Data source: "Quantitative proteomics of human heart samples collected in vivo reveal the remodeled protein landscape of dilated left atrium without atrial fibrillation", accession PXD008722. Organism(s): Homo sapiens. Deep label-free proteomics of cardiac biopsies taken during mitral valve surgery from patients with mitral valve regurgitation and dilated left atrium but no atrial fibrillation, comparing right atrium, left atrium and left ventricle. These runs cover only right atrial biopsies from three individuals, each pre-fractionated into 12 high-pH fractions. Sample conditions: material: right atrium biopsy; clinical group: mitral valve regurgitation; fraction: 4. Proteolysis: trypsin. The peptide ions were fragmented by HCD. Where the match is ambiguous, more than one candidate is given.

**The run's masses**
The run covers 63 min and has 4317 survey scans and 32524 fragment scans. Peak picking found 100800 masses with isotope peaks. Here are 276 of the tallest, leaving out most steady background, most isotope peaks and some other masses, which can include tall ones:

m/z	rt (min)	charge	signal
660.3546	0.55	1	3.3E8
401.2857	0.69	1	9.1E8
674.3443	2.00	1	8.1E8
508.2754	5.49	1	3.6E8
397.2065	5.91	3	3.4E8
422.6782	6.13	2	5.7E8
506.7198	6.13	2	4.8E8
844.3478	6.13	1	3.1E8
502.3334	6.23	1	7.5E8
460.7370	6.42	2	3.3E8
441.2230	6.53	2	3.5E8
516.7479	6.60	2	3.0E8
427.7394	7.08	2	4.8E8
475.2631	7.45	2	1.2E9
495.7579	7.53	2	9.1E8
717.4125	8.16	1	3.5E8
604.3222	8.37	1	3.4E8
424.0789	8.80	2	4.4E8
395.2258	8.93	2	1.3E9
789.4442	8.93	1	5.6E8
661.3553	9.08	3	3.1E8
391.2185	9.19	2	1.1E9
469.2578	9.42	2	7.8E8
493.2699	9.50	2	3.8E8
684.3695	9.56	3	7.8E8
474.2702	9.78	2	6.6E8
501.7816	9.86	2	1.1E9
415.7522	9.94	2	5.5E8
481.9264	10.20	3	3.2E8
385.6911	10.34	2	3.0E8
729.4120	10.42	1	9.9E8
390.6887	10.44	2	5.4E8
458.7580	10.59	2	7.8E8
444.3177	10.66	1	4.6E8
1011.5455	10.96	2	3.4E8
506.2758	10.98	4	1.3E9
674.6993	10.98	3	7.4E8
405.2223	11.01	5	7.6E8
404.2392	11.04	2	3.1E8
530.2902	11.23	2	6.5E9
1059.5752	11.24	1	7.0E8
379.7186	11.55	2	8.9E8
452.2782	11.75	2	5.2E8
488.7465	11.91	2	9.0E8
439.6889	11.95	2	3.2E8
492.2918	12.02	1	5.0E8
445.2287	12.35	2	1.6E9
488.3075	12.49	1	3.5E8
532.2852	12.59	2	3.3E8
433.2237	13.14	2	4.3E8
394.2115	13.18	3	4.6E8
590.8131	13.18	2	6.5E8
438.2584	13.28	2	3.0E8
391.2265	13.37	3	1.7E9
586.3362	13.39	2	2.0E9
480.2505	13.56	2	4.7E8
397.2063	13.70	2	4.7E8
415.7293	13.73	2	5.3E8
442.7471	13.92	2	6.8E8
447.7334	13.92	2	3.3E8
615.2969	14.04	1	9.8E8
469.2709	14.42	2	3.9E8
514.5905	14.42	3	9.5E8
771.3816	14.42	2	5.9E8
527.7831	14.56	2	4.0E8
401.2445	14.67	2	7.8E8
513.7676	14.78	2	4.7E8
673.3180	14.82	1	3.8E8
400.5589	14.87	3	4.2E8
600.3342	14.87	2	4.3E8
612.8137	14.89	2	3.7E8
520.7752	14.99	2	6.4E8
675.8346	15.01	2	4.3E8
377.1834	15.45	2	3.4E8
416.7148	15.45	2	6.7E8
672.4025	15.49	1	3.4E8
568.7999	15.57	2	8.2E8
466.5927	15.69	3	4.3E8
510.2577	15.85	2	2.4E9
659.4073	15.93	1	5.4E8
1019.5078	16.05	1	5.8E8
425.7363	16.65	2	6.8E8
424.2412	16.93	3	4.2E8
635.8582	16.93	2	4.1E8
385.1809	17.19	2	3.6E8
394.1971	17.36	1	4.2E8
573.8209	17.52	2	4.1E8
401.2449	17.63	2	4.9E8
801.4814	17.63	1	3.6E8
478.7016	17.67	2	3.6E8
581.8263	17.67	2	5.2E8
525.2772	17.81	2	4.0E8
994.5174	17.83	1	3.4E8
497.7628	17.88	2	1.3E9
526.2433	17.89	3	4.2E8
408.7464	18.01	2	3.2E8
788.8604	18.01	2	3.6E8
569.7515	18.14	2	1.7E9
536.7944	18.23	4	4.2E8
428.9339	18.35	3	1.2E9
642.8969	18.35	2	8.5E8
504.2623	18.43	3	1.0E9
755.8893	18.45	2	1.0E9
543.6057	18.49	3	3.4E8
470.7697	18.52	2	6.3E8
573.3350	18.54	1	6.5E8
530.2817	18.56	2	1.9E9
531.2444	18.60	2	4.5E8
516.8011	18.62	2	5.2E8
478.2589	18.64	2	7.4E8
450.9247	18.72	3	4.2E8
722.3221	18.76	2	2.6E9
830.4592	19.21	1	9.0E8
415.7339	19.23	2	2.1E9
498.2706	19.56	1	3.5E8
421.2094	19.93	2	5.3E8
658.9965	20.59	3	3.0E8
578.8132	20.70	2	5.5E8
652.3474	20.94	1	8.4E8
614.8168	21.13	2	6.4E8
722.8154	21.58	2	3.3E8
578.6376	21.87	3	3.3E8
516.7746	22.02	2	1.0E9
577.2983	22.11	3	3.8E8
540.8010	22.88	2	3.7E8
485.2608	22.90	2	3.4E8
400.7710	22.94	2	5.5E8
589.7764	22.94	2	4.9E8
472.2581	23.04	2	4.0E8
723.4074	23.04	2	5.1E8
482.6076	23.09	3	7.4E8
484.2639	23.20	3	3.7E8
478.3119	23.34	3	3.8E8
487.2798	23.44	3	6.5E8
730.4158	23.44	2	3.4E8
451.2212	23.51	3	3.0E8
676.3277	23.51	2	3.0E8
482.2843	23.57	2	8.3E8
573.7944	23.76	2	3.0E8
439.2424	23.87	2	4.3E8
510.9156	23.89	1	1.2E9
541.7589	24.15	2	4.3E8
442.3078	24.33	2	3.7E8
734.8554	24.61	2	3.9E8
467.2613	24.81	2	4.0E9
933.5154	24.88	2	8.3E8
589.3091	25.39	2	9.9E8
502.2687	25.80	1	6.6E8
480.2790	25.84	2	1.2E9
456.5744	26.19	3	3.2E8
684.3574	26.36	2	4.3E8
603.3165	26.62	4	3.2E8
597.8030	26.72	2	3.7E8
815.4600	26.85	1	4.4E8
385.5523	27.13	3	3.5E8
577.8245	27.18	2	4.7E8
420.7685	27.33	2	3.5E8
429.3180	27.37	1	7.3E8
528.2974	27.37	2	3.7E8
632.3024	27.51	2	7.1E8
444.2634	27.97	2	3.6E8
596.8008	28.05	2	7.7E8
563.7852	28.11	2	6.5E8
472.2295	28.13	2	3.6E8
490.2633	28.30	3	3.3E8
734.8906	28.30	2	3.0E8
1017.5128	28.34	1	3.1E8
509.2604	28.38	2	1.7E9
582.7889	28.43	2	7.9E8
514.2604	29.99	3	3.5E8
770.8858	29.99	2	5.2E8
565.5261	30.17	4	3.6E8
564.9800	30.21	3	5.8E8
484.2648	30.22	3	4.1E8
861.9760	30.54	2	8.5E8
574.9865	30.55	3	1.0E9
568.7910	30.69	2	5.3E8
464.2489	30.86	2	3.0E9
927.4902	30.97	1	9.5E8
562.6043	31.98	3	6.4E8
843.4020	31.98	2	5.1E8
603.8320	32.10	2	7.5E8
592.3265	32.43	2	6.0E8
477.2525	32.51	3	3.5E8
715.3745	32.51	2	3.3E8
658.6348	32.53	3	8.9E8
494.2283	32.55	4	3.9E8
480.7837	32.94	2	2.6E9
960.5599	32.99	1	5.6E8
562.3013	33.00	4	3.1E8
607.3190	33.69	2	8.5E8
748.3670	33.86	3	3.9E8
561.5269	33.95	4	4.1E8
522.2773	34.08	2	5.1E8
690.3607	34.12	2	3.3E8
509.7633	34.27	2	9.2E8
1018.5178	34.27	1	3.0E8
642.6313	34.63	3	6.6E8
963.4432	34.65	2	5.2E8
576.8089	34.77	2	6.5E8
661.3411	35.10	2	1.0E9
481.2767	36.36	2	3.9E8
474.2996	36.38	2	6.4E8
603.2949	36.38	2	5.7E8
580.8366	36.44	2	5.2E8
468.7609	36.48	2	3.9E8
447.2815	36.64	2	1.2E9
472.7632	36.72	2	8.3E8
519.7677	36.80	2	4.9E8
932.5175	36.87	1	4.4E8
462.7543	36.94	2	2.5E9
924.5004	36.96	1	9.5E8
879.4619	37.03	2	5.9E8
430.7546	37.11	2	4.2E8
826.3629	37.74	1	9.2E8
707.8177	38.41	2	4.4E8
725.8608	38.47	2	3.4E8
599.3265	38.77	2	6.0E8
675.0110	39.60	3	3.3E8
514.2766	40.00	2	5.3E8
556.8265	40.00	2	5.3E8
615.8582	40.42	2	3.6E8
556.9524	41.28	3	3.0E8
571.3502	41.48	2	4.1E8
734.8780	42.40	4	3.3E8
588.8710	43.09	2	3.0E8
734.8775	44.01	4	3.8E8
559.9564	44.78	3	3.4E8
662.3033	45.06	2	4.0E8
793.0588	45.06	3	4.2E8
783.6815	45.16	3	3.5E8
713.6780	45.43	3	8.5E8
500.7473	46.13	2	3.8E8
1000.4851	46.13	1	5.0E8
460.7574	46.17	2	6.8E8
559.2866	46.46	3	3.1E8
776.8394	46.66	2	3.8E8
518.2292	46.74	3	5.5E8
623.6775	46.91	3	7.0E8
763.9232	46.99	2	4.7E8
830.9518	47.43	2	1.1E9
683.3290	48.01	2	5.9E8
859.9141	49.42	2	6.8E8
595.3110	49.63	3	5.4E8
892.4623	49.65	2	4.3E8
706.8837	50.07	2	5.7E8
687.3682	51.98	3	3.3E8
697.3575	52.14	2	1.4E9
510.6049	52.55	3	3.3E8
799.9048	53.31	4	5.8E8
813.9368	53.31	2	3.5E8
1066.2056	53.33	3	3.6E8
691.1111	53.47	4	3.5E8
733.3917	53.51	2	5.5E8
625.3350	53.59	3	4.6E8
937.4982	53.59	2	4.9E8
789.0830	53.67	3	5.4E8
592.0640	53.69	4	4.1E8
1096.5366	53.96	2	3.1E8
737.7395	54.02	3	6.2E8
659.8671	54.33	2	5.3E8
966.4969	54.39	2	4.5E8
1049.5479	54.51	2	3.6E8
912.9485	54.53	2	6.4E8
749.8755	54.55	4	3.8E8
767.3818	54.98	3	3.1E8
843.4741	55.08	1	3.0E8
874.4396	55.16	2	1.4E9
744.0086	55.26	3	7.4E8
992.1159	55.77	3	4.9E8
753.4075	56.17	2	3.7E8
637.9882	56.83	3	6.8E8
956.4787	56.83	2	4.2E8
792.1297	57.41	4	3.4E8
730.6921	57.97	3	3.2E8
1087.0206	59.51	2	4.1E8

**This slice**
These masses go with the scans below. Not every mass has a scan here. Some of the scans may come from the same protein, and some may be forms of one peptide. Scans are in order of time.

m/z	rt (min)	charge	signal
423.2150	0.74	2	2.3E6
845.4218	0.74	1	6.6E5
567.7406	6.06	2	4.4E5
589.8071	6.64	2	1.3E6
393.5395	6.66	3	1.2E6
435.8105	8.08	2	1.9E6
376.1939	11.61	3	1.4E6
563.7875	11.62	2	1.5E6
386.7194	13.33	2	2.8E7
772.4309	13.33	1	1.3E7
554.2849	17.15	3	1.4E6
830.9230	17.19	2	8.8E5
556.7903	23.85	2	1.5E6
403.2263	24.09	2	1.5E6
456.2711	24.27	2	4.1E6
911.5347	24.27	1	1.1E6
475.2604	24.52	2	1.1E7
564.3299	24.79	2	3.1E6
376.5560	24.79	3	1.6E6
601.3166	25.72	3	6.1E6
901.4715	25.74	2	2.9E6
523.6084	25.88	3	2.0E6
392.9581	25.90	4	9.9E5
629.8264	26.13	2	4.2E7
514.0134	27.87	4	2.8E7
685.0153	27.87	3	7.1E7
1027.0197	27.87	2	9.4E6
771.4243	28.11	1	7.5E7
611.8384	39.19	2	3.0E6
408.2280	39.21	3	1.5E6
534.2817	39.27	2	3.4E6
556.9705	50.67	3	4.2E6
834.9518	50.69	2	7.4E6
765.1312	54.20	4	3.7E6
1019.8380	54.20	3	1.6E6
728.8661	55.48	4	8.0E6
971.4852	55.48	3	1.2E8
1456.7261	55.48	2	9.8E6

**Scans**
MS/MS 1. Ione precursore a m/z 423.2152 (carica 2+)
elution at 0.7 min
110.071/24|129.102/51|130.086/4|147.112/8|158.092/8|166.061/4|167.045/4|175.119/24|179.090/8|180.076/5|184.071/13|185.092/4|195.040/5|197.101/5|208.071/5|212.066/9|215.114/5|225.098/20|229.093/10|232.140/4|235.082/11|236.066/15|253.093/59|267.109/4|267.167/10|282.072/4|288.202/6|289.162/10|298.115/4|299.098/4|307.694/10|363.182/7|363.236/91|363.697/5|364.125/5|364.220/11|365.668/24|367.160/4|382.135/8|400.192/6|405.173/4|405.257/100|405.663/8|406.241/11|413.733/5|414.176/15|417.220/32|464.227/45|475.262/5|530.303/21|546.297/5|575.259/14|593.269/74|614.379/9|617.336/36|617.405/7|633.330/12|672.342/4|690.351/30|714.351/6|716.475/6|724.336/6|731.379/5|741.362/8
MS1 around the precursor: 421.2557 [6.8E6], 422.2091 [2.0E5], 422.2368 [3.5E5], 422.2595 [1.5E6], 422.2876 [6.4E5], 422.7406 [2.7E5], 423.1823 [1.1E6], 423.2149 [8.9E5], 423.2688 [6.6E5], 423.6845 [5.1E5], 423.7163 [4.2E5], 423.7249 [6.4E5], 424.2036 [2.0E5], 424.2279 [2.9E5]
Hits: {"NNSIQNR": "very strong"}
Source protein: Syntaxin-16 (STX16, O14662)
Peak assignments:
158.09,y1-NH3
175.12,y1
212.07,b2-NH3
229.09,b2
289.16,y2
298.12,b3-H2O
299.10,b3-NH3
400.19,y3-NH3
417.22,y3
530.30,y4
617.34,y5
714.35,y6-NH3
731.38,y6
Probable co-eluting peptide: DHETMGR, 2+, precursor 423.18. Ions: y2 232.14, b2 253.09, y3 363.18, b3 382.14, y4 464.23, y5 593.27

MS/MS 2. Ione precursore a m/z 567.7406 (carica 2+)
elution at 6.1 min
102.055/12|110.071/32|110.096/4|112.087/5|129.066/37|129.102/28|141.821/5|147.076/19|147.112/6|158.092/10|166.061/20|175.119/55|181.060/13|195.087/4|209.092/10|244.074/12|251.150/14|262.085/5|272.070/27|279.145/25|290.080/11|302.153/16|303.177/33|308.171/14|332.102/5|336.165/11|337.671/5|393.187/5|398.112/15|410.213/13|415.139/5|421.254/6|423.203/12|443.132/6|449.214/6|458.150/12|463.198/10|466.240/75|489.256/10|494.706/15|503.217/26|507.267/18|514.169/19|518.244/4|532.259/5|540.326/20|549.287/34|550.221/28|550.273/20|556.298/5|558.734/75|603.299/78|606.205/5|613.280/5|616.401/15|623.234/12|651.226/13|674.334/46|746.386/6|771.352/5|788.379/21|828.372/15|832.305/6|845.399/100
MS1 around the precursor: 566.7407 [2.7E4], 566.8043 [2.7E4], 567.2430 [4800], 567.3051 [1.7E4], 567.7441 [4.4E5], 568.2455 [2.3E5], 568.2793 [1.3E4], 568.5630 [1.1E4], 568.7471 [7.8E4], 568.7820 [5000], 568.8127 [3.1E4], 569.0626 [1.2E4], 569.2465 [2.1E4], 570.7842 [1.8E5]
Hits: {"EC[Carbamidomethyl]GNAHYQR": "very strong"}
Source protein: Peptidyl-prolyl cis-trans isomerase FKBP8 (FKBP8, Q14318)
Peak assignments:
102.06,a1
110.07,imm H
112.09,imm R-NH3
158.09,y1-NH3
175.12,y1
262.09,a2
272.07,b2-H2O
290.08,b2
302.15,y4++
303.18,y2
332.10,internal-C[Carbamidomethyl]GN
337.67,y5++
423.20,y7++
443.13,b4-H2O
449.21,y3-NH3
466.24,y3
494.71,y8-NH3++
503.22,y8++
514.17,b5-H2O
558.73,precursor-H2O++
603.30,y4
651.23,b6-H2O
674.33,y5
771.35,y6-NH3
788.38,y6
828.37,y7-NH3
832.31,b7
845.40,y7

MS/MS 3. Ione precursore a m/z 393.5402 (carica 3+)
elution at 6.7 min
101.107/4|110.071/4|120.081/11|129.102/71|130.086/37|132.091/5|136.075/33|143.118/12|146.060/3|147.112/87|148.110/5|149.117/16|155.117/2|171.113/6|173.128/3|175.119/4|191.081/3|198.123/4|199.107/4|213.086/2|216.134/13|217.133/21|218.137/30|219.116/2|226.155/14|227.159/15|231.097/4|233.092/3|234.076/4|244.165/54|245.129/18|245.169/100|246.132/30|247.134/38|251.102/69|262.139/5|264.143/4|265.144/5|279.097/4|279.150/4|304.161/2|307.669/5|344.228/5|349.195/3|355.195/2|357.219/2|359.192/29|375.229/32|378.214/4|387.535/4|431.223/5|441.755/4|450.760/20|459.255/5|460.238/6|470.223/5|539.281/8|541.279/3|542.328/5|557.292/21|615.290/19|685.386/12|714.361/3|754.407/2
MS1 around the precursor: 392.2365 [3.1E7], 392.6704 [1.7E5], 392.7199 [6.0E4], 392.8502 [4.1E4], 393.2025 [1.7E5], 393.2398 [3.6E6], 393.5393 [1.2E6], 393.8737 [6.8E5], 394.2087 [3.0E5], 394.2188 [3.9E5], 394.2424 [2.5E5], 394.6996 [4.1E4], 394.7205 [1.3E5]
Hits: {"DYSKKPTPDK": "very strong"}
Source protein: Pyridoxal phosphate homeostasis protein (PLPBP, O94903)
Peak assignments:
101.11,imm K
129.10,y1-H2O
130.09,y1-NH3
136.08,imm Y
147.11,y1
251.10,a2
262.14,y2
279.10,b2
279.15,y5++
344.23,internal-SKK
355.20,y9+++
359.19,y3
387.54,precursor-H2O+++
441.76,y8-H2O++
450.76,y8++
460.24,y4
539.28,y5-H2O
557.29,y5
685.39,y6

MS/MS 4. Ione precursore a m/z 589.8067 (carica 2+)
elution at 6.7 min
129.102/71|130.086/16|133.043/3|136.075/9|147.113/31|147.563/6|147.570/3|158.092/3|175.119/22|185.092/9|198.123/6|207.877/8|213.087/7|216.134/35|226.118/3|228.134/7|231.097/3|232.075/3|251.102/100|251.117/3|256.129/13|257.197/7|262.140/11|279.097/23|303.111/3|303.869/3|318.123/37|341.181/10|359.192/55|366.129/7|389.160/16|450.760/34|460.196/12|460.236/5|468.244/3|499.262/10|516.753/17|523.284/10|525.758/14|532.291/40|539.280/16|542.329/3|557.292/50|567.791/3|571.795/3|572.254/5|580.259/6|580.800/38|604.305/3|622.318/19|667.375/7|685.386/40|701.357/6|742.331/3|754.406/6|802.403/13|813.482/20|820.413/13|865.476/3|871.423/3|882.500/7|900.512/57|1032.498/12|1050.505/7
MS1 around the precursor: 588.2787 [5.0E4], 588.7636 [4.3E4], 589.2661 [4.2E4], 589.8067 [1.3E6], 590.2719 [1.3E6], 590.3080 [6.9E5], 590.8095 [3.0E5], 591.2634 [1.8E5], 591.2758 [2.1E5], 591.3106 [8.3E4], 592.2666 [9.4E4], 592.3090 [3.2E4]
Same neutral mass as scan 3, at another charge and at about the same time. Recurring here: that scan's b2, y1, y2, y3, y4, y5, y6 and y8++.
Hits: {"DYSKKPTPDK": "very strong"}
Source protein: Pyridoxal phosphate homeostasis protein (PLPBP, O94903)
Peak assignments:
129.10,y1-H2O
130.09,y1-NH3
136.08,imm Y
147.11,y1
185.09,internal-PD-CO
198.12,internal-SK-H2O
213.09,internal-PD
216.13,internal-SK
251.10,a2
257.20,internal-KK
262.14,y2
279.10,b2
341.18,y3-H2O
359.19,y3
366.13,b3
450.76,y8++
460.24,y4
516.75,b9++
523.28,y9-H2O++
532.29,y9++
539.28,y5-H2O
557.29,y5
580.80,precursor-H2O++
604.31,b5-H2O
622.32,b5
667.38,y6-H2O
685.39,y6
701.36,b6-H2O
802.40,b7-H2O
813.48,y7
820.41,b7
882.50,y8-H2O
900.51,y8
1032.50,b9

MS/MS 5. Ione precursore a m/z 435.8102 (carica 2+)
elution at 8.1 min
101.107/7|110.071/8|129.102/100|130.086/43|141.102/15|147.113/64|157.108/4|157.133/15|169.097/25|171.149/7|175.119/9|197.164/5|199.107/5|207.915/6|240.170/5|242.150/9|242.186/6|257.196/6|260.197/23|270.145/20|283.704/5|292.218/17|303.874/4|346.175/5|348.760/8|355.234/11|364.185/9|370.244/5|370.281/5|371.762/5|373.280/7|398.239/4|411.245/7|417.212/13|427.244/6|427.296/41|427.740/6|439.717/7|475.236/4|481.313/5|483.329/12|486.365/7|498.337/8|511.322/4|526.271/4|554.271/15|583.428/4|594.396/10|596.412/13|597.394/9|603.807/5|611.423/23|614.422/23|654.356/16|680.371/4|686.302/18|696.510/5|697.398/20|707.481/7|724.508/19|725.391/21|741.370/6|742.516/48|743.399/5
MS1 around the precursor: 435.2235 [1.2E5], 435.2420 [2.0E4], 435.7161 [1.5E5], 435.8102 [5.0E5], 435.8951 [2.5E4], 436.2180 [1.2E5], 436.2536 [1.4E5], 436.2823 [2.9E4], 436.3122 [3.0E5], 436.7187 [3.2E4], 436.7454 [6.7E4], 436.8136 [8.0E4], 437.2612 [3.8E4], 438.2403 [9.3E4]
Hits: {"KKQLILK": "very strong"}
Source protein: EH domain-containing protein 2 (EHD2, Q9NZN4) (or a close relative)
Peak assignments:
101.11,a1
129.10,y1-H2O
130.09,y1-NH3
147.11,y1
240.17,b2-NH3
242.15,internal-QL
242.19,y2-H2O
257.20,b2
260.20,y2
355.23,internal-QLI
370.24,internal-KQL
371.76,y6++
373.28,y3
427.30,precursor-NH3++
481.31,b4-NH3
483.33,internal-KQLI
486.37,y4
498.34,b4
583.43,a5
594.40,b5-NH3
597.39,y5-NH3
611.42,b5
614.42,y5
696.51,a6
707.48,b6-NH3
724.51,b6
742.52,y6

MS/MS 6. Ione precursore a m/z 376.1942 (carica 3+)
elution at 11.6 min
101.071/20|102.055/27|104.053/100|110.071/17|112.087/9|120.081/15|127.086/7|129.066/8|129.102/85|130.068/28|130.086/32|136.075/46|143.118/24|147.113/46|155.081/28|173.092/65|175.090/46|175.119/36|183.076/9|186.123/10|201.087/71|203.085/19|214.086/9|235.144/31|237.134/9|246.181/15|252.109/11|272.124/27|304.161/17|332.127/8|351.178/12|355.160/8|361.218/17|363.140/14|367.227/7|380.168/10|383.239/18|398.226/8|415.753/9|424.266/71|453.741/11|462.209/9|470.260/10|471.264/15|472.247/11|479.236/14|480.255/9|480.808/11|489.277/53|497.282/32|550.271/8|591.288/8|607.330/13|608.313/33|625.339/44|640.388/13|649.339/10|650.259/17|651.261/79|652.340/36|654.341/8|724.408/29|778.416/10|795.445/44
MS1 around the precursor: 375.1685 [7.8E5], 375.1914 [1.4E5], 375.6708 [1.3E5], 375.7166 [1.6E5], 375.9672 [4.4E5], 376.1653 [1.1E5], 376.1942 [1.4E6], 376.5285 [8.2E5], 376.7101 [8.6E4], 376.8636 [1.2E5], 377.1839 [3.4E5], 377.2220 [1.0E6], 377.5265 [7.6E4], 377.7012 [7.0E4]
Hits: {"MAEAVQNHVK": "very strong"}
Source protein: Thioredoxin reductase 2, mitochondrial (TXNRD2, Q9NNW7)
Peak assignments:
101.07,imm Q
102.06,imm E
104.05,imm M
110.07,imm H
129.10,y1-H2O
130.09,y1-NH3
147.11,y1
175.09,a2
203.09,b2
246.18,y2
272.12,internal-AEA
332.13,b3
351.18,internal-NHV
380.17,internal-QNH
383.24,y3
398.23,y7++
453.74,y8-H2O++
479.24,internal-VQNH
480.26,y4-NH3
497.28,y4
608.31,y5-NH3
625.34,y5
724.41,y6
778.42,y7-NH3
795.45,y7

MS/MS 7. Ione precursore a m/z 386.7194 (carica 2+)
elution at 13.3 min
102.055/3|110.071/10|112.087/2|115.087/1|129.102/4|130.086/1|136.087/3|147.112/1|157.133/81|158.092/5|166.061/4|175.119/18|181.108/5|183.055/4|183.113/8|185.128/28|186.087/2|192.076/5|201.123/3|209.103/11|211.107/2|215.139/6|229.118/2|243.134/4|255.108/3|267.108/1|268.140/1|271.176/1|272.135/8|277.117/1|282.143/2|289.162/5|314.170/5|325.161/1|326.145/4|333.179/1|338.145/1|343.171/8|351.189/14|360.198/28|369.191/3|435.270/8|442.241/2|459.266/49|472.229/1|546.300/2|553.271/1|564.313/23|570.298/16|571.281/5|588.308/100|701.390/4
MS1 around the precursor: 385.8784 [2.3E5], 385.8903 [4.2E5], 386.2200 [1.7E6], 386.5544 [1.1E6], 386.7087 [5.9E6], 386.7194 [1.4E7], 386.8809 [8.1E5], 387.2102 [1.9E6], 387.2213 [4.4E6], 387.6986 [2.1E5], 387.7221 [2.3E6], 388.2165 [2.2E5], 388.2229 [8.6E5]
Hits: {"ALEVANR": "very strong"}
Source protein: Probable bifunctional dTTP/UTP pyrophosphatase/methyltransferase protein (ASMTL, O95671)
Peak assignments:
102.06,imm E
112.09,imm R-NH3
157.13,a2
158.09,y1-NH3
175.12,y1
185.13,b2
186.09,internal-AN
201.12,internal-EV-CO
211.11,internal-EV-H2O
215.14,internal-LE-CO
229.12,internal-EV
243.13,internal-LE
272.14,y2-NH3
289.16,y2
314.17,b3
343.17,y3-NH3
360.20,y3
442.24,y4-NH3
459.27,y4
570.30,y5-H2O
571.28,y5-NH3
588.31,y5
701.39,y6

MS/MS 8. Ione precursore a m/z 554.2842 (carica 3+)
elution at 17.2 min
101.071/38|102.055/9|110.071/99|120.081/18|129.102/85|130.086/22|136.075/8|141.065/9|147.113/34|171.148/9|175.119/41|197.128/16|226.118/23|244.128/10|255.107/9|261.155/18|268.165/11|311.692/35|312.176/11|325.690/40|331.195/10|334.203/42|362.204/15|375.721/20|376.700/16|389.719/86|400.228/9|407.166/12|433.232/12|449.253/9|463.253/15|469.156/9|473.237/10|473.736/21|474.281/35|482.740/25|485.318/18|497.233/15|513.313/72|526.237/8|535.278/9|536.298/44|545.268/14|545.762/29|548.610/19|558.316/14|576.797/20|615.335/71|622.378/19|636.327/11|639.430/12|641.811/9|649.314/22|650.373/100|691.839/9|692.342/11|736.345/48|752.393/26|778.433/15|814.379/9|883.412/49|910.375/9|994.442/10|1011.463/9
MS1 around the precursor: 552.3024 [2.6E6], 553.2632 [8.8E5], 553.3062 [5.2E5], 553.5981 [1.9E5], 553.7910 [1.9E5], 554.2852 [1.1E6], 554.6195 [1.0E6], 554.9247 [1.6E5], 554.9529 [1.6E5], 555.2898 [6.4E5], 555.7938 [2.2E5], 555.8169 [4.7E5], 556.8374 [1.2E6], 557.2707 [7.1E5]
Hits: {"SRGVLHQFSGTETNK": "very strong"}
Source protein: Adenylate kinase 4, mitochondrial (AK4, P27144)
Peak assignments:
101.07,imm Q
102.06,imm E
110.07,imm H
120.08,imm F
129.10,y1-H2O
130.09,y1-NH3
147.11,y1
244.13,y2-NH3
261.16,y2
325.69,b6++
362.20,y3
389.72,b7++
400.23,b4
463.25,b8++
473.24,y4-H2O
485.32,a5
497.23,y9-H2O++
513.31,b5
535.28,b10++
548.61,precursor-NH3+++
576.80,b11-H2O++
622.38,a6
641.81,b12-NH3++
649.31,y6
650.37,b6
691.84,b13-H2O++
692.34,b13-NH3++
736.35,y7
778.43,b7
883.41,y8
994.44,y9-NH3
1011.46,y9

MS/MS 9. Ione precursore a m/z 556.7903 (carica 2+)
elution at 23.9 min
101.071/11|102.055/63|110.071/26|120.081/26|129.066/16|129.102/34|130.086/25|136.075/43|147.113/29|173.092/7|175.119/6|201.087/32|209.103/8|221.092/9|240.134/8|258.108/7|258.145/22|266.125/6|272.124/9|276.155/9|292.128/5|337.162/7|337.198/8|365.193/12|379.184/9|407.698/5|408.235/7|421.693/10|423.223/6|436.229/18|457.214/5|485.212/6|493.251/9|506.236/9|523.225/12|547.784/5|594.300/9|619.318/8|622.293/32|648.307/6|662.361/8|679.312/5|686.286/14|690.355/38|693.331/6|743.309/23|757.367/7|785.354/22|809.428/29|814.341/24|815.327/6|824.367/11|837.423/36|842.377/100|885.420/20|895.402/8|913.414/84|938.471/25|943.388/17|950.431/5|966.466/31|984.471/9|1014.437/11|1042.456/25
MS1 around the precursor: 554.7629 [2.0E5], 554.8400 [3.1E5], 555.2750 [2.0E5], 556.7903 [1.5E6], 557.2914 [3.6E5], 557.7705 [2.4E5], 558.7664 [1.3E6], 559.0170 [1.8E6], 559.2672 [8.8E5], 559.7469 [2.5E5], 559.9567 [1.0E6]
Hits: {"AYRDLAFEK": "very strong"}
Source protein: Sphingosine-1-phosphate lyase 1 (SGPL1, O95470)
Peak assignments:
102.06,imm E
120.08,imm F
129.10,y1-H2O
130.09,y1-NH3
136.08,imm Y
147.11,y1
258.15,y2-H2O
276.16,y2
423.22,y3
506.24,b4
547.78,precursor-H2O++
619.32,b5
662.36,a6
690.36,b6
809.43,a7
837.42,b7
938.47,a8
966.47,b8

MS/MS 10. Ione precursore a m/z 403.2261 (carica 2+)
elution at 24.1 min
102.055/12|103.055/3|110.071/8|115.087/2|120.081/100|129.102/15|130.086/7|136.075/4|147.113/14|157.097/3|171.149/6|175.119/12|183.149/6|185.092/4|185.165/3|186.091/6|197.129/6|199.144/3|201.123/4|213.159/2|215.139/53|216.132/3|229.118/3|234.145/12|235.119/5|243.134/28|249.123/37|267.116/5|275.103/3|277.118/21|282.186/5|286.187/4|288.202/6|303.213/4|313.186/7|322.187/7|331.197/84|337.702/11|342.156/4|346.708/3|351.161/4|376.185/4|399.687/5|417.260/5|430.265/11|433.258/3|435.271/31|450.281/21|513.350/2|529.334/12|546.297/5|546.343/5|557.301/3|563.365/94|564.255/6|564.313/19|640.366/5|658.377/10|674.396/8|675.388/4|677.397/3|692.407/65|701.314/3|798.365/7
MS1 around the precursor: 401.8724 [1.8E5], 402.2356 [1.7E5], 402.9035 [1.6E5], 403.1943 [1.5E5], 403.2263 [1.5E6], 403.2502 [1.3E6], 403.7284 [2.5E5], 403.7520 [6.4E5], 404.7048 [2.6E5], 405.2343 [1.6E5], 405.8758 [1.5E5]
Hits: {"FEVVPSK": "very strong"}
Source protein: Probable bifunctional dTTP/UTP pyrophosphatase/methyltransferase protein (ASMTL, O95671)
Peak assignments:
102.06,imm E
120.08,imm F
129.10,y1-H2O
130.09,y1-NH3
147.11,y1
216.13,y2-H2O
234.15,y2
249.12,a2
277.12,b2
313.19,y3-H2O
331.20,y3
376.19,b3
430.27,y4
529.33,y5
640.37,y6-H2O
658.38,y6

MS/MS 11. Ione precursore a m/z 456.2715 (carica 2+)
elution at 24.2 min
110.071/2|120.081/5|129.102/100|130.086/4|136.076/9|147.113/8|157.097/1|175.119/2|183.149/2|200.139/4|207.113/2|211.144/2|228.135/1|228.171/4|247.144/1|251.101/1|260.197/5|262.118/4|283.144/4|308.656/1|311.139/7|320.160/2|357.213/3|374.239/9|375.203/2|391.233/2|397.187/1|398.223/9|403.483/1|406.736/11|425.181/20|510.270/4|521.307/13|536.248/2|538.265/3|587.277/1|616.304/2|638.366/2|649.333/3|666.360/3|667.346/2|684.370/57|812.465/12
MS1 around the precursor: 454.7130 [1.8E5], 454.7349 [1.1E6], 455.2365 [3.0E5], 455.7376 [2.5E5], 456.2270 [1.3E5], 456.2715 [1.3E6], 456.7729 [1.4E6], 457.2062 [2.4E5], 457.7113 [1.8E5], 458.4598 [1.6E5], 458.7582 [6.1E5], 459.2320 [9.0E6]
Hits: {"VKYFNIK": "very strong"}
Source protein: Thioredoxin reductase 2, mitochondrial (TXNRD2, Q9NNW7)
Peak assignments:
120.08,imm F
129.10,y1-H2O
130.09,y1-NH3
136.08,imm Y
147.11,y1
200.14,internal-NI-CO
211.14,b2-NH3
228.14,internal-NI
228.17,b2
260.20,y2
262.12,internal-FN
283.14,internal-YF-CO
311.14,internal-YF
357.21,y3-NH3
374.24,y3
375.20,internal-FNI
391.23,b3
398.22,y6-NH3++
406.74,y6++
425.18,internal-YFN
521.31,y4
538.27,internal-YFNI
667.35,y5-NH3
684.37,y5
812.47,y6

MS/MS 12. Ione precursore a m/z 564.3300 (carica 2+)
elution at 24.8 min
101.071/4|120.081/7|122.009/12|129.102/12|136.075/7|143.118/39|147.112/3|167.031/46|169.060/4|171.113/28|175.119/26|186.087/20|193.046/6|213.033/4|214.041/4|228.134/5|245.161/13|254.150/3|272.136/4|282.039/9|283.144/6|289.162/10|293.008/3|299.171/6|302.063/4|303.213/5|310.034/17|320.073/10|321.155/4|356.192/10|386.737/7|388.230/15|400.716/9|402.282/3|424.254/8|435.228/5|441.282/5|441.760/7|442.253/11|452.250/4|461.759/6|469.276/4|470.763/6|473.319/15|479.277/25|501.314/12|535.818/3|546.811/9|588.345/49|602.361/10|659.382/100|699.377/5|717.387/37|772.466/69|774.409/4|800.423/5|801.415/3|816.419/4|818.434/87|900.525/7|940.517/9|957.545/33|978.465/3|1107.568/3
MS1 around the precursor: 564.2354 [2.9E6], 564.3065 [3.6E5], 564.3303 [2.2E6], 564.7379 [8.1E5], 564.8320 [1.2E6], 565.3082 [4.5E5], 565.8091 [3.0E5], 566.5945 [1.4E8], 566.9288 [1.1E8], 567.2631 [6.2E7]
Hits: {"GLGQLGEAVKR": "very strong"}
Source protein: Soluble scavenger receptor cysteine-rich domain-containing protein SSC5D (SSC5D, A1L4H1)
Peak assignments:
101.07,imm Q
143.12,a2
171.11,b2
175.12,y1
186.09,internal-GQ
228.13,b3
299.17,internal-LGQ
303.21,y2
356.19,b4
386.74,y7++
402.28,y3
441.28,a5
441.76,y8-H2O++
442.25,y8-NH3++
452.25,b5-NH3
469.28,b5
470.76,y9-NH3++
473.32,y4
479.28,y9++
535.82,y10++
602.36,y5
659.38,y6
772.47,y7
900.53,y8
940.52,y9-NH3
957.55,y9

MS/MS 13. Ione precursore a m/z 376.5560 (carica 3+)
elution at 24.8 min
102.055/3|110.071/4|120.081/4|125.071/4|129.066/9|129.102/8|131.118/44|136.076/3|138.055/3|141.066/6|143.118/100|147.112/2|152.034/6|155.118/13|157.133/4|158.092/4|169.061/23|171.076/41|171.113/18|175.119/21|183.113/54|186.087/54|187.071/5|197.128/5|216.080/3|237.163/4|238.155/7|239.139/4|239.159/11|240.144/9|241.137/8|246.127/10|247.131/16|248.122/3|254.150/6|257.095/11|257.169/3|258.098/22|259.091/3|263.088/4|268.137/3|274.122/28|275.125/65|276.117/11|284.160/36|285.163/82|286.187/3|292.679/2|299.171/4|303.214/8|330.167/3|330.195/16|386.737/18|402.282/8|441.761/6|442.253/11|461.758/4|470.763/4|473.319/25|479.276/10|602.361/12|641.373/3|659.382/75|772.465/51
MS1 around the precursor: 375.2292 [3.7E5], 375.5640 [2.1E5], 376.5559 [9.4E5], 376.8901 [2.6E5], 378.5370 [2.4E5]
Same neutral mass as scan 12, in a different charge state and at about the same time. Recurring here: that scan's y2, y3, y4, y5, y6, y7, y7++ and y9++.
Hits: {"GLGQLGEAVKR": "very strong"}
Source protein: Soluble scavenger receptor cysteine-rich domain-containing protein SSC5D (SSC5D, A1L4H1)
Peak assignments:
102.06,imm E
143.12,a2
158.09,y1-NH3
171.11,b2
175.12,y1
237.16,y4++
286.19,y2-NH3
292.68,y5-H2O++
299.17,internal-LGQ
303.21,y2
330.20,y6++
386.74,y7++
402.28,y3
441.76,y8-H2O++
442.25,y8-NH3++
470.76,y9-NH3++
473.32,y4
479.28,y9++
602.36,y5
641.37,y6-H2O
659.38,y6
772.47,y7

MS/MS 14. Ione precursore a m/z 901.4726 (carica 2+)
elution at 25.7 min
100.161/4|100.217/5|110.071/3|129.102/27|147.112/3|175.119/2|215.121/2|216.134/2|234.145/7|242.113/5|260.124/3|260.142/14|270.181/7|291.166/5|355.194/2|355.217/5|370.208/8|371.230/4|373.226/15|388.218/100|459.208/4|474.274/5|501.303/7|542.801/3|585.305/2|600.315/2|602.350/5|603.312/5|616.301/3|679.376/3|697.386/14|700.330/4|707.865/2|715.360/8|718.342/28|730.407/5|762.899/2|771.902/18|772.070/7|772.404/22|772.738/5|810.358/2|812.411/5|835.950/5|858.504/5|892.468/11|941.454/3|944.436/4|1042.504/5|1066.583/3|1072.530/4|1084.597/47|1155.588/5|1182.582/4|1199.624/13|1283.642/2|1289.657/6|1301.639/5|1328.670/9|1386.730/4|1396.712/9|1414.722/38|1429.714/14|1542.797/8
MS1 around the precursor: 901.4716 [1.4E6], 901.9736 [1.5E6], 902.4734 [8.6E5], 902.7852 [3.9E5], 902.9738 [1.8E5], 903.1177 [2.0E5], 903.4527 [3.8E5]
Hits: {"MKLTEDPEKQTLPGSK": "very strong"}
Source protein: Nicotinate phosphoribosyltransferase (NAPRT, Q6XQN6)
Peak assignments:
129.10,y1-H2O
147.11,y1
216.13,y2-H2O
234.15,y2
242.11,internal-PGS
260.14,b2
291.17,y3
355.19,internal-PEK
355.22,b3-H2O
370.21,y4-H2O
373.23,b3
388.22,y4
459.21,internal-LTED
474.27,b4
501.30,y5
542.80,y10++
585.31,b5-H2O
600.32,y11++
602.35,y6
603.31,b5
697.39,internal-PEKQTL
700.33,b6-H2O
707.87,b12++
715.36,y13++
718.34,b6
730.41,y7
762.90,y14-H2O++
771.90,y14++
772.40,y14++ M+1
835.95,y15++
858.50,y8
892.47,precursor-H2O++
944.44,b8
1066.58,y10-H2O
1072.53,b9
1084.60,y10
1182.58,b10-H2O
1199.62,y11
1301.64,b11
1328.67,y12
1386.73,a12
1396.71,b12-H2O
1414.72,b12
1429.71,y13
1542.80,y14

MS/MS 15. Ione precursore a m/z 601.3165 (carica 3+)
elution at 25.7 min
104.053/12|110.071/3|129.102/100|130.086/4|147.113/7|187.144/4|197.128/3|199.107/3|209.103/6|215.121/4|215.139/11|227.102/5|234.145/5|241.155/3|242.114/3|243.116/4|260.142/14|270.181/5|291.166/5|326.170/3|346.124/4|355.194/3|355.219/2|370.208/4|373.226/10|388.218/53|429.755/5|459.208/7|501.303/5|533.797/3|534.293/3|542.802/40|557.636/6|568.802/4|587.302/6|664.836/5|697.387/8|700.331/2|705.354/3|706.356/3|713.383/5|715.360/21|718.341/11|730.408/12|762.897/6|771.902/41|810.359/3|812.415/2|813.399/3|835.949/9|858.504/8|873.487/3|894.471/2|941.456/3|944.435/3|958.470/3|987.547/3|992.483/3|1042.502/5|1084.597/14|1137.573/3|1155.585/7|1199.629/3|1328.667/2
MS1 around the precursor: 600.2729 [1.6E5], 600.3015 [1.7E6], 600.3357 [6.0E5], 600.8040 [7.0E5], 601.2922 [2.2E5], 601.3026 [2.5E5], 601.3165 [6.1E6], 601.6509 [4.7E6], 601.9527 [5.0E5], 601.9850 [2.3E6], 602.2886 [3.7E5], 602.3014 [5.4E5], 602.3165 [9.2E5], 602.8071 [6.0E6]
The same neutral mass as scan 14, in a different charge state and at about the same time. Recurring here: that scan's y8, y10, y10++, y11, y12, y13++, y14++ and y15++.
Hits: {"MKLTEDPEKQTLPGSK": "very strong"}
Source protein: Nicotinate phosphoribosyltransferase (NAPRT, Q6XQN6)
Peak assignments:
104.05,imm M
129.10,y1-H2O
130.09,y1-NH3
147.11,y1
187.14,internal-LT-CO
197.13,internal-LT-H2O
199.11,internal-PE-CO
215.14,internal-LT
227.10,internal-PE
234.15,y2
242.11,internal-PGS
243.12,b2-NH3
260.14,b2
291.17,y3
346.12,internal-TED
355.19,internal-PEK
355.22,b3-H2O
370.21,y4-H2O
373.23,b3
388.22,y4
429.76,y8++
459.21,internal-LTED
501.30,y5
533.80,y10-H2O++
534.29,y10-NH3++
542.80,y10++
557.64,y15+++
664.84,y12++
697.39,internal-PEKQTL
700.33,b6-H2O
706.36,y13-H2O++
713.38,y7-NH3
715.36,y13++
718.34,b6
730.41,y7
762.90,y14-H2O++
771.90,y14++
835.95,y15++
858.50,y8
944.44,b8
987.55,y9
1084.60,y10
1199.63,y11
1328.67,y12

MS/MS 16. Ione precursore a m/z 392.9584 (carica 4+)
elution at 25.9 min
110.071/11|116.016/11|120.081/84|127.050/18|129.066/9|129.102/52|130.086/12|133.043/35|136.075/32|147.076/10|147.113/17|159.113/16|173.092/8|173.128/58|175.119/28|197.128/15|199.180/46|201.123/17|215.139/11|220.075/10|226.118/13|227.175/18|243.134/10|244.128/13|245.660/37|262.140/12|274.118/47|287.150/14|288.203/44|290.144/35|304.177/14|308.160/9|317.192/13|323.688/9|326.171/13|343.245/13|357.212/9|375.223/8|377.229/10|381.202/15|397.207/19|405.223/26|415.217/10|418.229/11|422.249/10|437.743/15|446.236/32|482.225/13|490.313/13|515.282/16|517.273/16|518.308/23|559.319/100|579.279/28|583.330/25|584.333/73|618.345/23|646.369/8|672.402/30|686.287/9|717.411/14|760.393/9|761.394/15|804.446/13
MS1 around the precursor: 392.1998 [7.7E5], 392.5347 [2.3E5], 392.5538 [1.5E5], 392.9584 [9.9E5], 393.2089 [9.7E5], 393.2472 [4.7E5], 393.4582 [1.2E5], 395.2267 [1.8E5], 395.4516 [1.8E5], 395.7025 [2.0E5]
Hits: {"FRTIC[Carbamidomethyl]SSVDKLDK": "very strong"}
Source protein: Histidine--tRNA ligase, cytoplasmic (HARS1, P12081)
Peak assignments:
120.08,imm F
129.10,y1-H2O
130.09,y1-NH3
133.04,imm C(cam)
147.11,y1
244.13,y2-H2O
262.14,y2
287.15,b2-NH3
304.18,b2
357.21,y3-H2O
375.22,y3
377.23,a3
405.22,b3
490.31,a4
518.31,b4
618.35,y5
717.41,y6
804.45,y7

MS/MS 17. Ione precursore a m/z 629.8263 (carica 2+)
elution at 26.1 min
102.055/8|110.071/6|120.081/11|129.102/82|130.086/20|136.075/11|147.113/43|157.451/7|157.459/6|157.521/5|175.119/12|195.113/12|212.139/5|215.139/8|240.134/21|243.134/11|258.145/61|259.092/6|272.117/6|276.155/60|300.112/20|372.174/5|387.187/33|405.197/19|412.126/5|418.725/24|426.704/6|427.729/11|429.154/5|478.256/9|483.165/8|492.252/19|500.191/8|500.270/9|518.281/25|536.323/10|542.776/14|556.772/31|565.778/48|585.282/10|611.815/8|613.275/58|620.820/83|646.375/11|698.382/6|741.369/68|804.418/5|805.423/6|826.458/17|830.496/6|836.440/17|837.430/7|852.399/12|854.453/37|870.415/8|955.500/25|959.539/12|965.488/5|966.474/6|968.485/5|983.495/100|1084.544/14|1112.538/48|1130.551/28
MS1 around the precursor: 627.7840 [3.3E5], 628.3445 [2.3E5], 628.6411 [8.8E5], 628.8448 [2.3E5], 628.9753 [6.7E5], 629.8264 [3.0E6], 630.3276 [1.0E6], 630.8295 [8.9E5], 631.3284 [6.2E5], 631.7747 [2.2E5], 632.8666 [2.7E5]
Hits: {"C[Pyro-carbamidomethyl]REALKLEEK": "moderate"}
Source protein: Complement C3 (C3, P01024), if the peptide is right
Peak assignments:
102.06,imm E
129.10,y1-H2O
130.09,y1-NH3
147.11,y1
215.14,internal-LE-CO
243.13,internal-LE
258.15,y2-H2O
259.09,internal-EE
272.12,a2
276.16,y2
300.11,b2
372.17,internal-LEE
387.19,y3-H2O
405.20,y3
412.13,b3-NH3
418.73,b7-H2O++
427.73,b7++
429.15,b3
483.17,b4-NH3
492.25,b8++
500.19,b4
500.27,y4-H2O
518.28,y4
556.77,b9++
585.28,a5
613.28,b5
620.82,precursor-H2O++
646.38,y5
741.37,b6
826.46,a7
830.50,y7
836.44,b7-H2O
837.43,b7-NH3
854.45,b7
955.50,a8
959.54,y8
965.49,b8-H2O
966.47,b8-NH3
983.50,b8
1084.54,a9
1112.54,b9

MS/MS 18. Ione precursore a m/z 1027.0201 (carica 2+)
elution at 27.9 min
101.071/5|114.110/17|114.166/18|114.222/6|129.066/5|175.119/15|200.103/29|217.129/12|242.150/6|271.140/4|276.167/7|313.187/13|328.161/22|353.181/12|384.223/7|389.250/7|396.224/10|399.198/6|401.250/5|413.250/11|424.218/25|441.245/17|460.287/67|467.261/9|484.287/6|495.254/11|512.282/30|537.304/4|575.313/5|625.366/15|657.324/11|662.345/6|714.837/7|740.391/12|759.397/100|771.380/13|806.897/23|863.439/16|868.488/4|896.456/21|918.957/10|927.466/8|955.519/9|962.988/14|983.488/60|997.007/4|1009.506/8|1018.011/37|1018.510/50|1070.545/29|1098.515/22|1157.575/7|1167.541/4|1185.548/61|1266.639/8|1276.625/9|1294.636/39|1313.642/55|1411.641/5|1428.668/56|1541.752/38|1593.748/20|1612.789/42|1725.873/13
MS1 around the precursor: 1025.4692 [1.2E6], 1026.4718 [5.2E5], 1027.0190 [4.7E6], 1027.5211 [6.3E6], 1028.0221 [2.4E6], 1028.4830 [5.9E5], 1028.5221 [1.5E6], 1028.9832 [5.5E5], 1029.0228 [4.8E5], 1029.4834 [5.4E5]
Hits: {"GAAQLALDKSDSHPSDALTR": "very strong"}
Source protein: Very long-chain specific acyl-CoA dehydrogenase, mitochondrial (ACADVL, P49748)
Peak assignments:
101.07,a2
129.07,b2
175.12,y1
200.10,b3
242.15,internal-QL
271.14,internal-AAQ
276.17,y2
313.19,internal-AQL
328.16,b4
384.22,internal-AAQL
389.25,y3
413.25,a5
424.22,b5-NH3
441.25,b5
460.29,y4
484.29,a6
495.25,b6-NH3
512.28,b6
575.31,y5
625.37,b7
657.32,y12++
662.35,y6
714.84,y13++
740.39,b8
759.40,y7
771.38,y14++
806.90,y15++
863.44,y16++
868.49,b9
896.46,y8
918.96,y17-NH3++
927.47,y17++
955.52,b10
962.99,y18++
983.49,y9
1018.01,precursor-H2O++
1018.51,precursor-NH3++
1070.55,b11
1098.52,y10
1157.58,b12
1167.54,y11-H2O
1185.55,y11
1266.64,a13
1276.63,b13-H2O
1294.64,b13
1313.64,y12
1411.64,y13-NH3
1428.67,y13
1541.75,y14
1593.75,b16
1612.79,y15
1725.87,y16

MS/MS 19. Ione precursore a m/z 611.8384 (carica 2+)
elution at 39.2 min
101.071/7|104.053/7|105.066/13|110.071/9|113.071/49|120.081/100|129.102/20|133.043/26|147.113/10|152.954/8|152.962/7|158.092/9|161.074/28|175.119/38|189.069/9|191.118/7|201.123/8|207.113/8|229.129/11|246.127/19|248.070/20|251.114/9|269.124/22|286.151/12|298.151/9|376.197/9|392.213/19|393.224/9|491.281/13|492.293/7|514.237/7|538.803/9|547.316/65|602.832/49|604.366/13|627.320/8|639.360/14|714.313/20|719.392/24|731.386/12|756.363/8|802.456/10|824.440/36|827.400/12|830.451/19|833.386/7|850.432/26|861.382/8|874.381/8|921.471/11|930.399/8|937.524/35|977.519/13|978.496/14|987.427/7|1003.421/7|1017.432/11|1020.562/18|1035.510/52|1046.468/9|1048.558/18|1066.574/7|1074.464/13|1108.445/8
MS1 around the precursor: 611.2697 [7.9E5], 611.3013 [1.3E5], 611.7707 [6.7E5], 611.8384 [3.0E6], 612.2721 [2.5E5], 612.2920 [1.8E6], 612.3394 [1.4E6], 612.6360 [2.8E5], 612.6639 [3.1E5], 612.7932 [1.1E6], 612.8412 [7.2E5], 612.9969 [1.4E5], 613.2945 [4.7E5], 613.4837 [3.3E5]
Hits: {"ERIGQFVFAR": "very strong"}
Source protein: L-aminoadipate-semialdehyde dehydrogenase-phosphopantetheinyl transferase (AASDHPPT, Q9NRN7)
Peak assignments:
101.07,imm Q
120.08,imm F
158.09,y1-NH3
175.12,y1
229.13,y2-NH3
269.12,b2-NH3
286.15,b2
376.20,y3-NH3
393.22,y3
492.29,y4
538.80,y9-NH3++
547.32,y9++
602.83,precursor-H2O++
639.36,y5
731.39,b6
802.46,a7
824.44,y7
830.45,b7
937.52,y8
977.52,b8
1020.56,a9
1048.56,b9
Probable co-eluting peptide: GMGGAMDLVSSAK, 2+, precursor 612.29. Ions: y1 147.11, b2 189.07, y4 392.21, y5 491.28, y6 604.37, y7 719.39, y8 850.43, y9 921.47, y10 978.50, y11 1035.51

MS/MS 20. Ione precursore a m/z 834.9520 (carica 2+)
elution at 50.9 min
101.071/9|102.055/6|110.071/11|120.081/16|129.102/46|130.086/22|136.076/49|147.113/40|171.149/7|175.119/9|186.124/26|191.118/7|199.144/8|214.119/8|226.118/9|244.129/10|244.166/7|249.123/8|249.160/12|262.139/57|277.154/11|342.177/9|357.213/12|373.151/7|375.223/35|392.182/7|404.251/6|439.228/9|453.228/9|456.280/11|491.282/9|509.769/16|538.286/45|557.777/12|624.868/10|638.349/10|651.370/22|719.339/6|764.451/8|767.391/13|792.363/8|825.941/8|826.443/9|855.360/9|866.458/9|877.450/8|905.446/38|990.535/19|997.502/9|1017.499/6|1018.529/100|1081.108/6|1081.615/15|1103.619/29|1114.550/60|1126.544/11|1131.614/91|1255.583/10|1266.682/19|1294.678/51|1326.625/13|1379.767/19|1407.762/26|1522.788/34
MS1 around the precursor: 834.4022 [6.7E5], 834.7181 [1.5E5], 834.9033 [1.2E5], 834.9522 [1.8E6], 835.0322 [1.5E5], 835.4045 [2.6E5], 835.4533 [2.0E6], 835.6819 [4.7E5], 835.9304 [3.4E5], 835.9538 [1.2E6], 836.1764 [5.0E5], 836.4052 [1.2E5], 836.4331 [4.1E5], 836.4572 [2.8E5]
Hits: {"AFSDRNTLIIYLDK": "very strong"}
Source protein: Complement C3 (C3, P01024)
Peak assignments:
120.08,imm F
129.10,y1-H2O
130.09,y1-NH3
136.08,imm Y
147.11,y1
191.12,a2
244.13,y2-H2O
249.16,internal-IY-CO
262.14,y2
277.15,internal-IY
357.21,y3-H2O
375.22,y3
392.18,internal-YLD
453.23,b8++
509.77,b9++
538.29,y4
624.87,y10++
651.37,y5
764.45,y6
792.36,b7
825.94,precursor-H2O++
826.44,precursor-NH3++
877.45,a8
905.45,b8
990.54,a9
1018.53,b9
1103.62,a10
1131.61,b10
1266.68,a11
1294.68,b11
1379.77,a12
1407.76,b12
1522.79,b13

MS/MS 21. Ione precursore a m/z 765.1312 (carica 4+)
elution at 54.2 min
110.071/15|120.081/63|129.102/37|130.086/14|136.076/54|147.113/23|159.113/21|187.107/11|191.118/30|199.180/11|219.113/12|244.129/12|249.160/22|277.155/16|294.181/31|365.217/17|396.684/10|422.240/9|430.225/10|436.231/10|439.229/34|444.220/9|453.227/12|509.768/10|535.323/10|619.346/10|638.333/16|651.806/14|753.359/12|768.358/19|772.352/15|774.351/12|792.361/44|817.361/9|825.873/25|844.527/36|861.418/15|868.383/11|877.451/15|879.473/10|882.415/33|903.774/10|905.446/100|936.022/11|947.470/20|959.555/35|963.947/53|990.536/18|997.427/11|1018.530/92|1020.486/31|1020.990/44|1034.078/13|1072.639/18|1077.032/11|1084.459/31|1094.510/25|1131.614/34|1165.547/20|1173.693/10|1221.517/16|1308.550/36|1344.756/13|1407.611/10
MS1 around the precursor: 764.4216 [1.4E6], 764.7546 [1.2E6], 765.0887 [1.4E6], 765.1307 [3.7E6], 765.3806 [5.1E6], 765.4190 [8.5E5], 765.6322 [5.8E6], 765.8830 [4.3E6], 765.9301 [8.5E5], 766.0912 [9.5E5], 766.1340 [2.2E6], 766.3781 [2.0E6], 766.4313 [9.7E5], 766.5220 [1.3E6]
Relative to scan 20, the neutral mass is about 1388.61 Da heavier. Shared peaks include scan 20's b7, b8, b8++, b9, b9++, b10 and y1.
Hits: {"AFSDRNTLIIYLDKVSHSEDDC[Carbamidomethyl]LAFK": "very strong"}
Source protein: Complement C3 (C3, P01024)
Peak assignments:
110.07,imm H
120.08,imm F
129.10,y1-H2O
130.09,y1-NH3
136.08,imm Y
147.11,y1
191.12,a2
219.11,b2
277.16,y2-NH3
294.18,y2
365.22,y3
396.68,b7++
430.23,internal-DKVS
444.22,b8-H2O++
453.23,b8++
509.77,b9++
638.33,y5
753.36,y6
768.36,y13++
774.35,b7-H2O
792.36,b7
817.36,y14-NH3++
825.87,y14++
868.38,y7
877.45,a8
882.42,y15++
905.45,b8
963.95,y16++
990.54,a9
997.43,y8
1018.53,b9
1020.49,y17++
1020.99,y17++ M+1
1077.03,y18++
1084.46,y9
1131.61,b10
1221.52,y10
1308.55,y11
1407.61,y12
Probable co-eluting peptide: SVGNTIDPVILFQK, 2+, precursor 765.93. Ions: b2 187.11, b3 244.13, y3 422.24, y4 535.32, y7 844.53, y8 959.56, y9 1072.64, y10 1173.69, y12 1344.76

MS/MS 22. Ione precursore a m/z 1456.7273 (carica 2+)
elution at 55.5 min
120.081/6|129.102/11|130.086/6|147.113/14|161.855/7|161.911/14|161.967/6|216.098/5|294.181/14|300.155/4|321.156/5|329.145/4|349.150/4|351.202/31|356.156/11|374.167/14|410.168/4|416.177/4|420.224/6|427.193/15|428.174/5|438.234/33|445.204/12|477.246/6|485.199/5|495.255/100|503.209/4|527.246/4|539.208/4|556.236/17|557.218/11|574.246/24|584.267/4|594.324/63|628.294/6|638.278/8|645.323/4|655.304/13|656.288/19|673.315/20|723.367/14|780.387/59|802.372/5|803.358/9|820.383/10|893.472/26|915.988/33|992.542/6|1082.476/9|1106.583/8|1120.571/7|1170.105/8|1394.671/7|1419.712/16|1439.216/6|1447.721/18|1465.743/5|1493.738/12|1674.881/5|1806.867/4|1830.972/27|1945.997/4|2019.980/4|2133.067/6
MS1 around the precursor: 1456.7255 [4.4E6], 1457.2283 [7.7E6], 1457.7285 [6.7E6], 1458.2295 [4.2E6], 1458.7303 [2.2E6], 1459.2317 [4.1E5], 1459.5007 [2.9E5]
Hits: {"ASNTAEVFFDGVRVPSENVLGEVGSGFK": "very strong"}
Source protein: Very long-chain specific acyl-CoA dehydrogenase, mitochondrial (ACADVL, P49748)
Peak assignments:
120.08,imm F
129.10,y1-H2O
130.09,y1-NH3
147.11,y1
216.10,internal-NT
294.18,y2
300.16,internal-AEV
349.15,internal-GSGF
351.20,y3
356.16,b4-H2O
374.17,b4
410.17,internal-FFD
416.18,internal-NTAE
420.22,y4-H2O
427.19,b5-H2O
428.17,b5-NH3
438.23,y4
445.20,b5
477.25,y5-H2O
495.26,y5
527.25,internal-PSENV
556.24,b6-H2O
557.22,b6-NH3
574.25,b6
594.32,y6
645.32,a7
655.30,b7-H2O
656.29,b7-NH3
673.32,b7
723.37,y7
780.39,y8
802.37,b8-H2O
803.36,b8-NH3
820.38,b8
893.47,y9
915.99,y18++
992.54,y10
1082.48,b10
1106.58,y11
1120.57,y21++
1170.11,y22++
1394.67,b13
1419.71,y14
1447.72,precursor-H2O++
1465.74,a14
1493.74,b14
1674.88,y16
1806.87,b17
1830.97,y18
1946.00,y19
2019.98,b19
2133.07,b20

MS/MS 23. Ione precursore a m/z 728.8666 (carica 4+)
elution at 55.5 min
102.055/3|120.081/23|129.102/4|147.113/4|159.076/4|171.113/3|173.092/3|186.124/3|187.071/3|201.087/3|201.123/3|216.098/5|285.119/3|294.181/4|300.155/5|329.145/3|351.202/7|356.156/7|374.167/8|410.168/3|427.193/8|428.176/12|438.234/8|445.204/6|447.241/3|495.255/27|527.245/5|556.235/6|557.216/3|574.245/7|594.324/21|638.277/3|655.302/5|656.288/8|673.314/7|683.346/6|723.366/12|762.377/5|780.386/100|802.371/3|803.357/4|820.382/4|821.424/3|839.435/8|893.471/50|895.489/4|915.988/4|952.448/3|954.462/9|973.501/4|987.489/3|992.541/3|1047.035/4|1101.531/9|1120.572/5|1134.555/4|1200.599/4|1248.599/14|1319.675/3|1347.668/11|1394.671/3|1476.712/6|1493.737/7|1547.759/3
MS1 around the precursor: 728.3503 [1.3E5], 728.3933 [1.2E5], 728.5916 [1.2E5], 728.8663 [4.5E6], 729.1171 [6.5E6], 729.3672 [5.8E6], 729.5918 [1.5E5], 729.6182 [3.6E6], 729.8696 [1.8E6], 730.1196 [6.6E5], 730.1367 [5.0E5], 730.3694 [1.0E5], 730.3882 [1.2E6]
The same neutral mass as scan 22, at another charge and at about the same time. Recurring here: scan 22's y5, y6, y7, y8, y9, y10, y18++ and y21++.
Hits: {"ASNTAEVFFDGVRVPSENVLGEVGSGFK": "very strong"}
Source protein: Very long-chain specific acyl-CoA dehydrogenase, mitochondrial (ACADVL, P49748)
Peak assignments:
102.06,imm E
120.08,imm F
129.10,y1-H2O
147.11,y1
159.08,b2
171.11,internal-LG
173.09,internal-TA
187.07,internal-GE
201.09,internal-AE
216.10,internal-NT
294.18,y2
300.16,internal-AEV
351.20,y3
356.16,b4-H2O
374.17,b4
410.17,internal-FFD
427.19,b5-H2O
428.18,b5-NH3
438.23,y4
445.20,b5
447.24,y9++
495.26,y5
527.25,internal-PSENV
556.24,b6-H2O
557.22,b6-NH3
574.25,b6
594.32,y6
655.30,b7-H2O
656.29,b7-NH3
673.31,b7
723.37,y7
762.38,y8-H2O
780.39,y8
802.37,b8-H2O
803.36,b8-NH3
820.38,b8
893.47,y9
915.99,y18++
952.45,b18-NH3++
973.50,y19++
992.54,y10
1047.04,y20++
1120.57,y21++
1200.60,b23-H2O++
1394.67,b13
1476.71,b14-NH3
1493.74,b14

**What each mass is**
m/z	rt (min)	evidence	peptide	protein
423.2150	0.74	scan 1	NNSIQNR	STX16
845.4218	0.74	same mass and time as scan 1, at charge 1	NNSIQNR	STX16
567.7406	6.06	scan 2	EC[Carbamidomethyl]GNAHYQR	FKBP8
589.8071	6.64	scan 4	DYSKKPTPDK	PLPBP
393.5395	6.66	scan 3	DYSKKPTPDK	PLPBP
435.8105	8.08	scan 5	KKQLILK	EHD2 (or a close relative)
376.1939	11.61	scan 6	MAEAVQNHVK	TXNRD2
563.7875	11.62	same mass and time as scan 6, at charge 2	MAEAVQNHVK	TXNRD2
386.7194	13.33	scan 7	ALEVANR	ASMTL
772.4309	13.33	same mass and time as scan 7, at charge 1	ALEVANR	ASMTL
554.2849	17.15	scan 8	SRGVLHQFSGTETNK	AK4
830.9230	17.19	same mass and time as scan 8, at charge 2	SRGVLHQFSGTETNK	AK4
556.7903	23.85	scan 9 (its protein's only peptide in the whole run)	AYRDLAFEK	SGPL1 (rests on one peptide)
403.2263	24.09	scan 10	FEVVPSK	ASMTL
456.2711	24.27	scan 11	VKYFNIK	TXNRD2
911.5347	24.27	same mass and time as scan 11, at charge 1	VKYFNIK	TXNRD2
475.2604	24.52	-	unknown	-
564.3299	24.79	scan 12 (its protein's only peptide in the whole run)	GLGQLGEAVKR	SSC5D (rests on one peptide)
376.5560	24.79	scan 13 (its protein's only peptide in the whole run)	GLGQLGEAVKR	SSC5D (rests on one peptide)
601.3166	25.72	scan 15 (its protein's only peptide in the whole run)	MKLTEDPEKQTLPGSK	NAPRT (rests on one peptide)
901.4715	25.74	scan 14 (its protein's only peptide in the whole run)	MKLTEDPEKQTLPGSK	NAPRT (rests on one peptide)
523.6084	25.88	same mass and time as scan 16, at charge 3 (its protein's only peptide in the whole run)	FRTIC[Carbamidomethyl]SSVDKLDK	HARS1 (rests on one peptide)
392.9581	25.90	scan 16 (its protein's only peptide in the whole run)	FRTIC[Carbamidomethyl]SSVDKLDK	HARS1 (rests on one peptide)
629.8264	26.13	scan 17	C[Pyro-carbamidomethyl]REALKLEEK (uncertain)	C3, if the peptide is right
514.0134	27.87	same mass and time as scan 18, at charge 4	GAAQLALDKSDSHPSDALTR	ACADVL
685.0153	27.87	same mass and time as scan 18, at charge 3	GAAQLALDKSDSHPSDALTR	ACADVL
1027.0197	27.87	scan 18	GAAQLALDKSDSHPSDALTR	ACADVL
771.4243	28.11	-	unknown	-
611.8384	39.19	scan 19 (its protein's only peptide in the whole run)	ERIGQFVFAR	AASDHPPT (rests on one peptide)
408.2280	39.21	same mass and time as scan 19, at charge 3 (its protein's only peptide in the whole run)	ERIGQFVFAR	AASDHPPT (rests on one peptide)
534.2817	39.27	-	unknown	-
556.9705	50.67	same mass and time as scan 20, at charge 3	AFSDRNTLIIYLDK	C3
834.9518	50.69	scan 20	AFSDRNTLIIYLDK	C3
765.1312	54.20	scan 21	AFSDRNTLIIYLDKVSHSEDDC[Carbamidomethyl]LAFK	C3
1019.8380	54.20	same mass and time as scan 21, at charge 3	AFSDRNTLIIYLDKVSHSEDDC[Carbamidomethyl]LAFK	C3
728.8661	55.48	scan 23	ASNTAEVFFDGVRVPSENVLGEVGSGFK	ACADVL
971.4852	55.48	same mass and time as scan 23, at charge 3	ASNTAEVFFDGVRVPSENVLGEVGSGFK	ACADVL
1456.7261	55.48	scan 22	ASNTAEVFFDGVRVPSENVLGEVGSGFK	ACADVL

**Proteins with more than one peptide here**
- Scans 6 and 11: 2 peptides of Thioredoxin reductase 2, mitochondrial (TXNRD2, Q9NNW7). These scans cover residues 128-137 and 152-158 of its 524 residues.
- Scans 7 and 10: 2 peptides of Probable bifunctional dTTP/UTP pyrophosphatase/methyltransferase protein (ASMTL, O95671). These scans cover residues 35-41 and 66-72 of its 621 residues.
- Scans 18, 22 and 23: 2 peptides of Very long-chain specific acyl-CoA dehydrogenase, mitochondrial (ACADVL, P49748). These scans cover residues 43-62 and 304-331 of its 655 residues.
- Scans 20 and 21: 2 peptides of Complement C3 (C3, P01024). These scans cover residues 1437-1462 of its 1663 residues. Scan 17 may belong here too.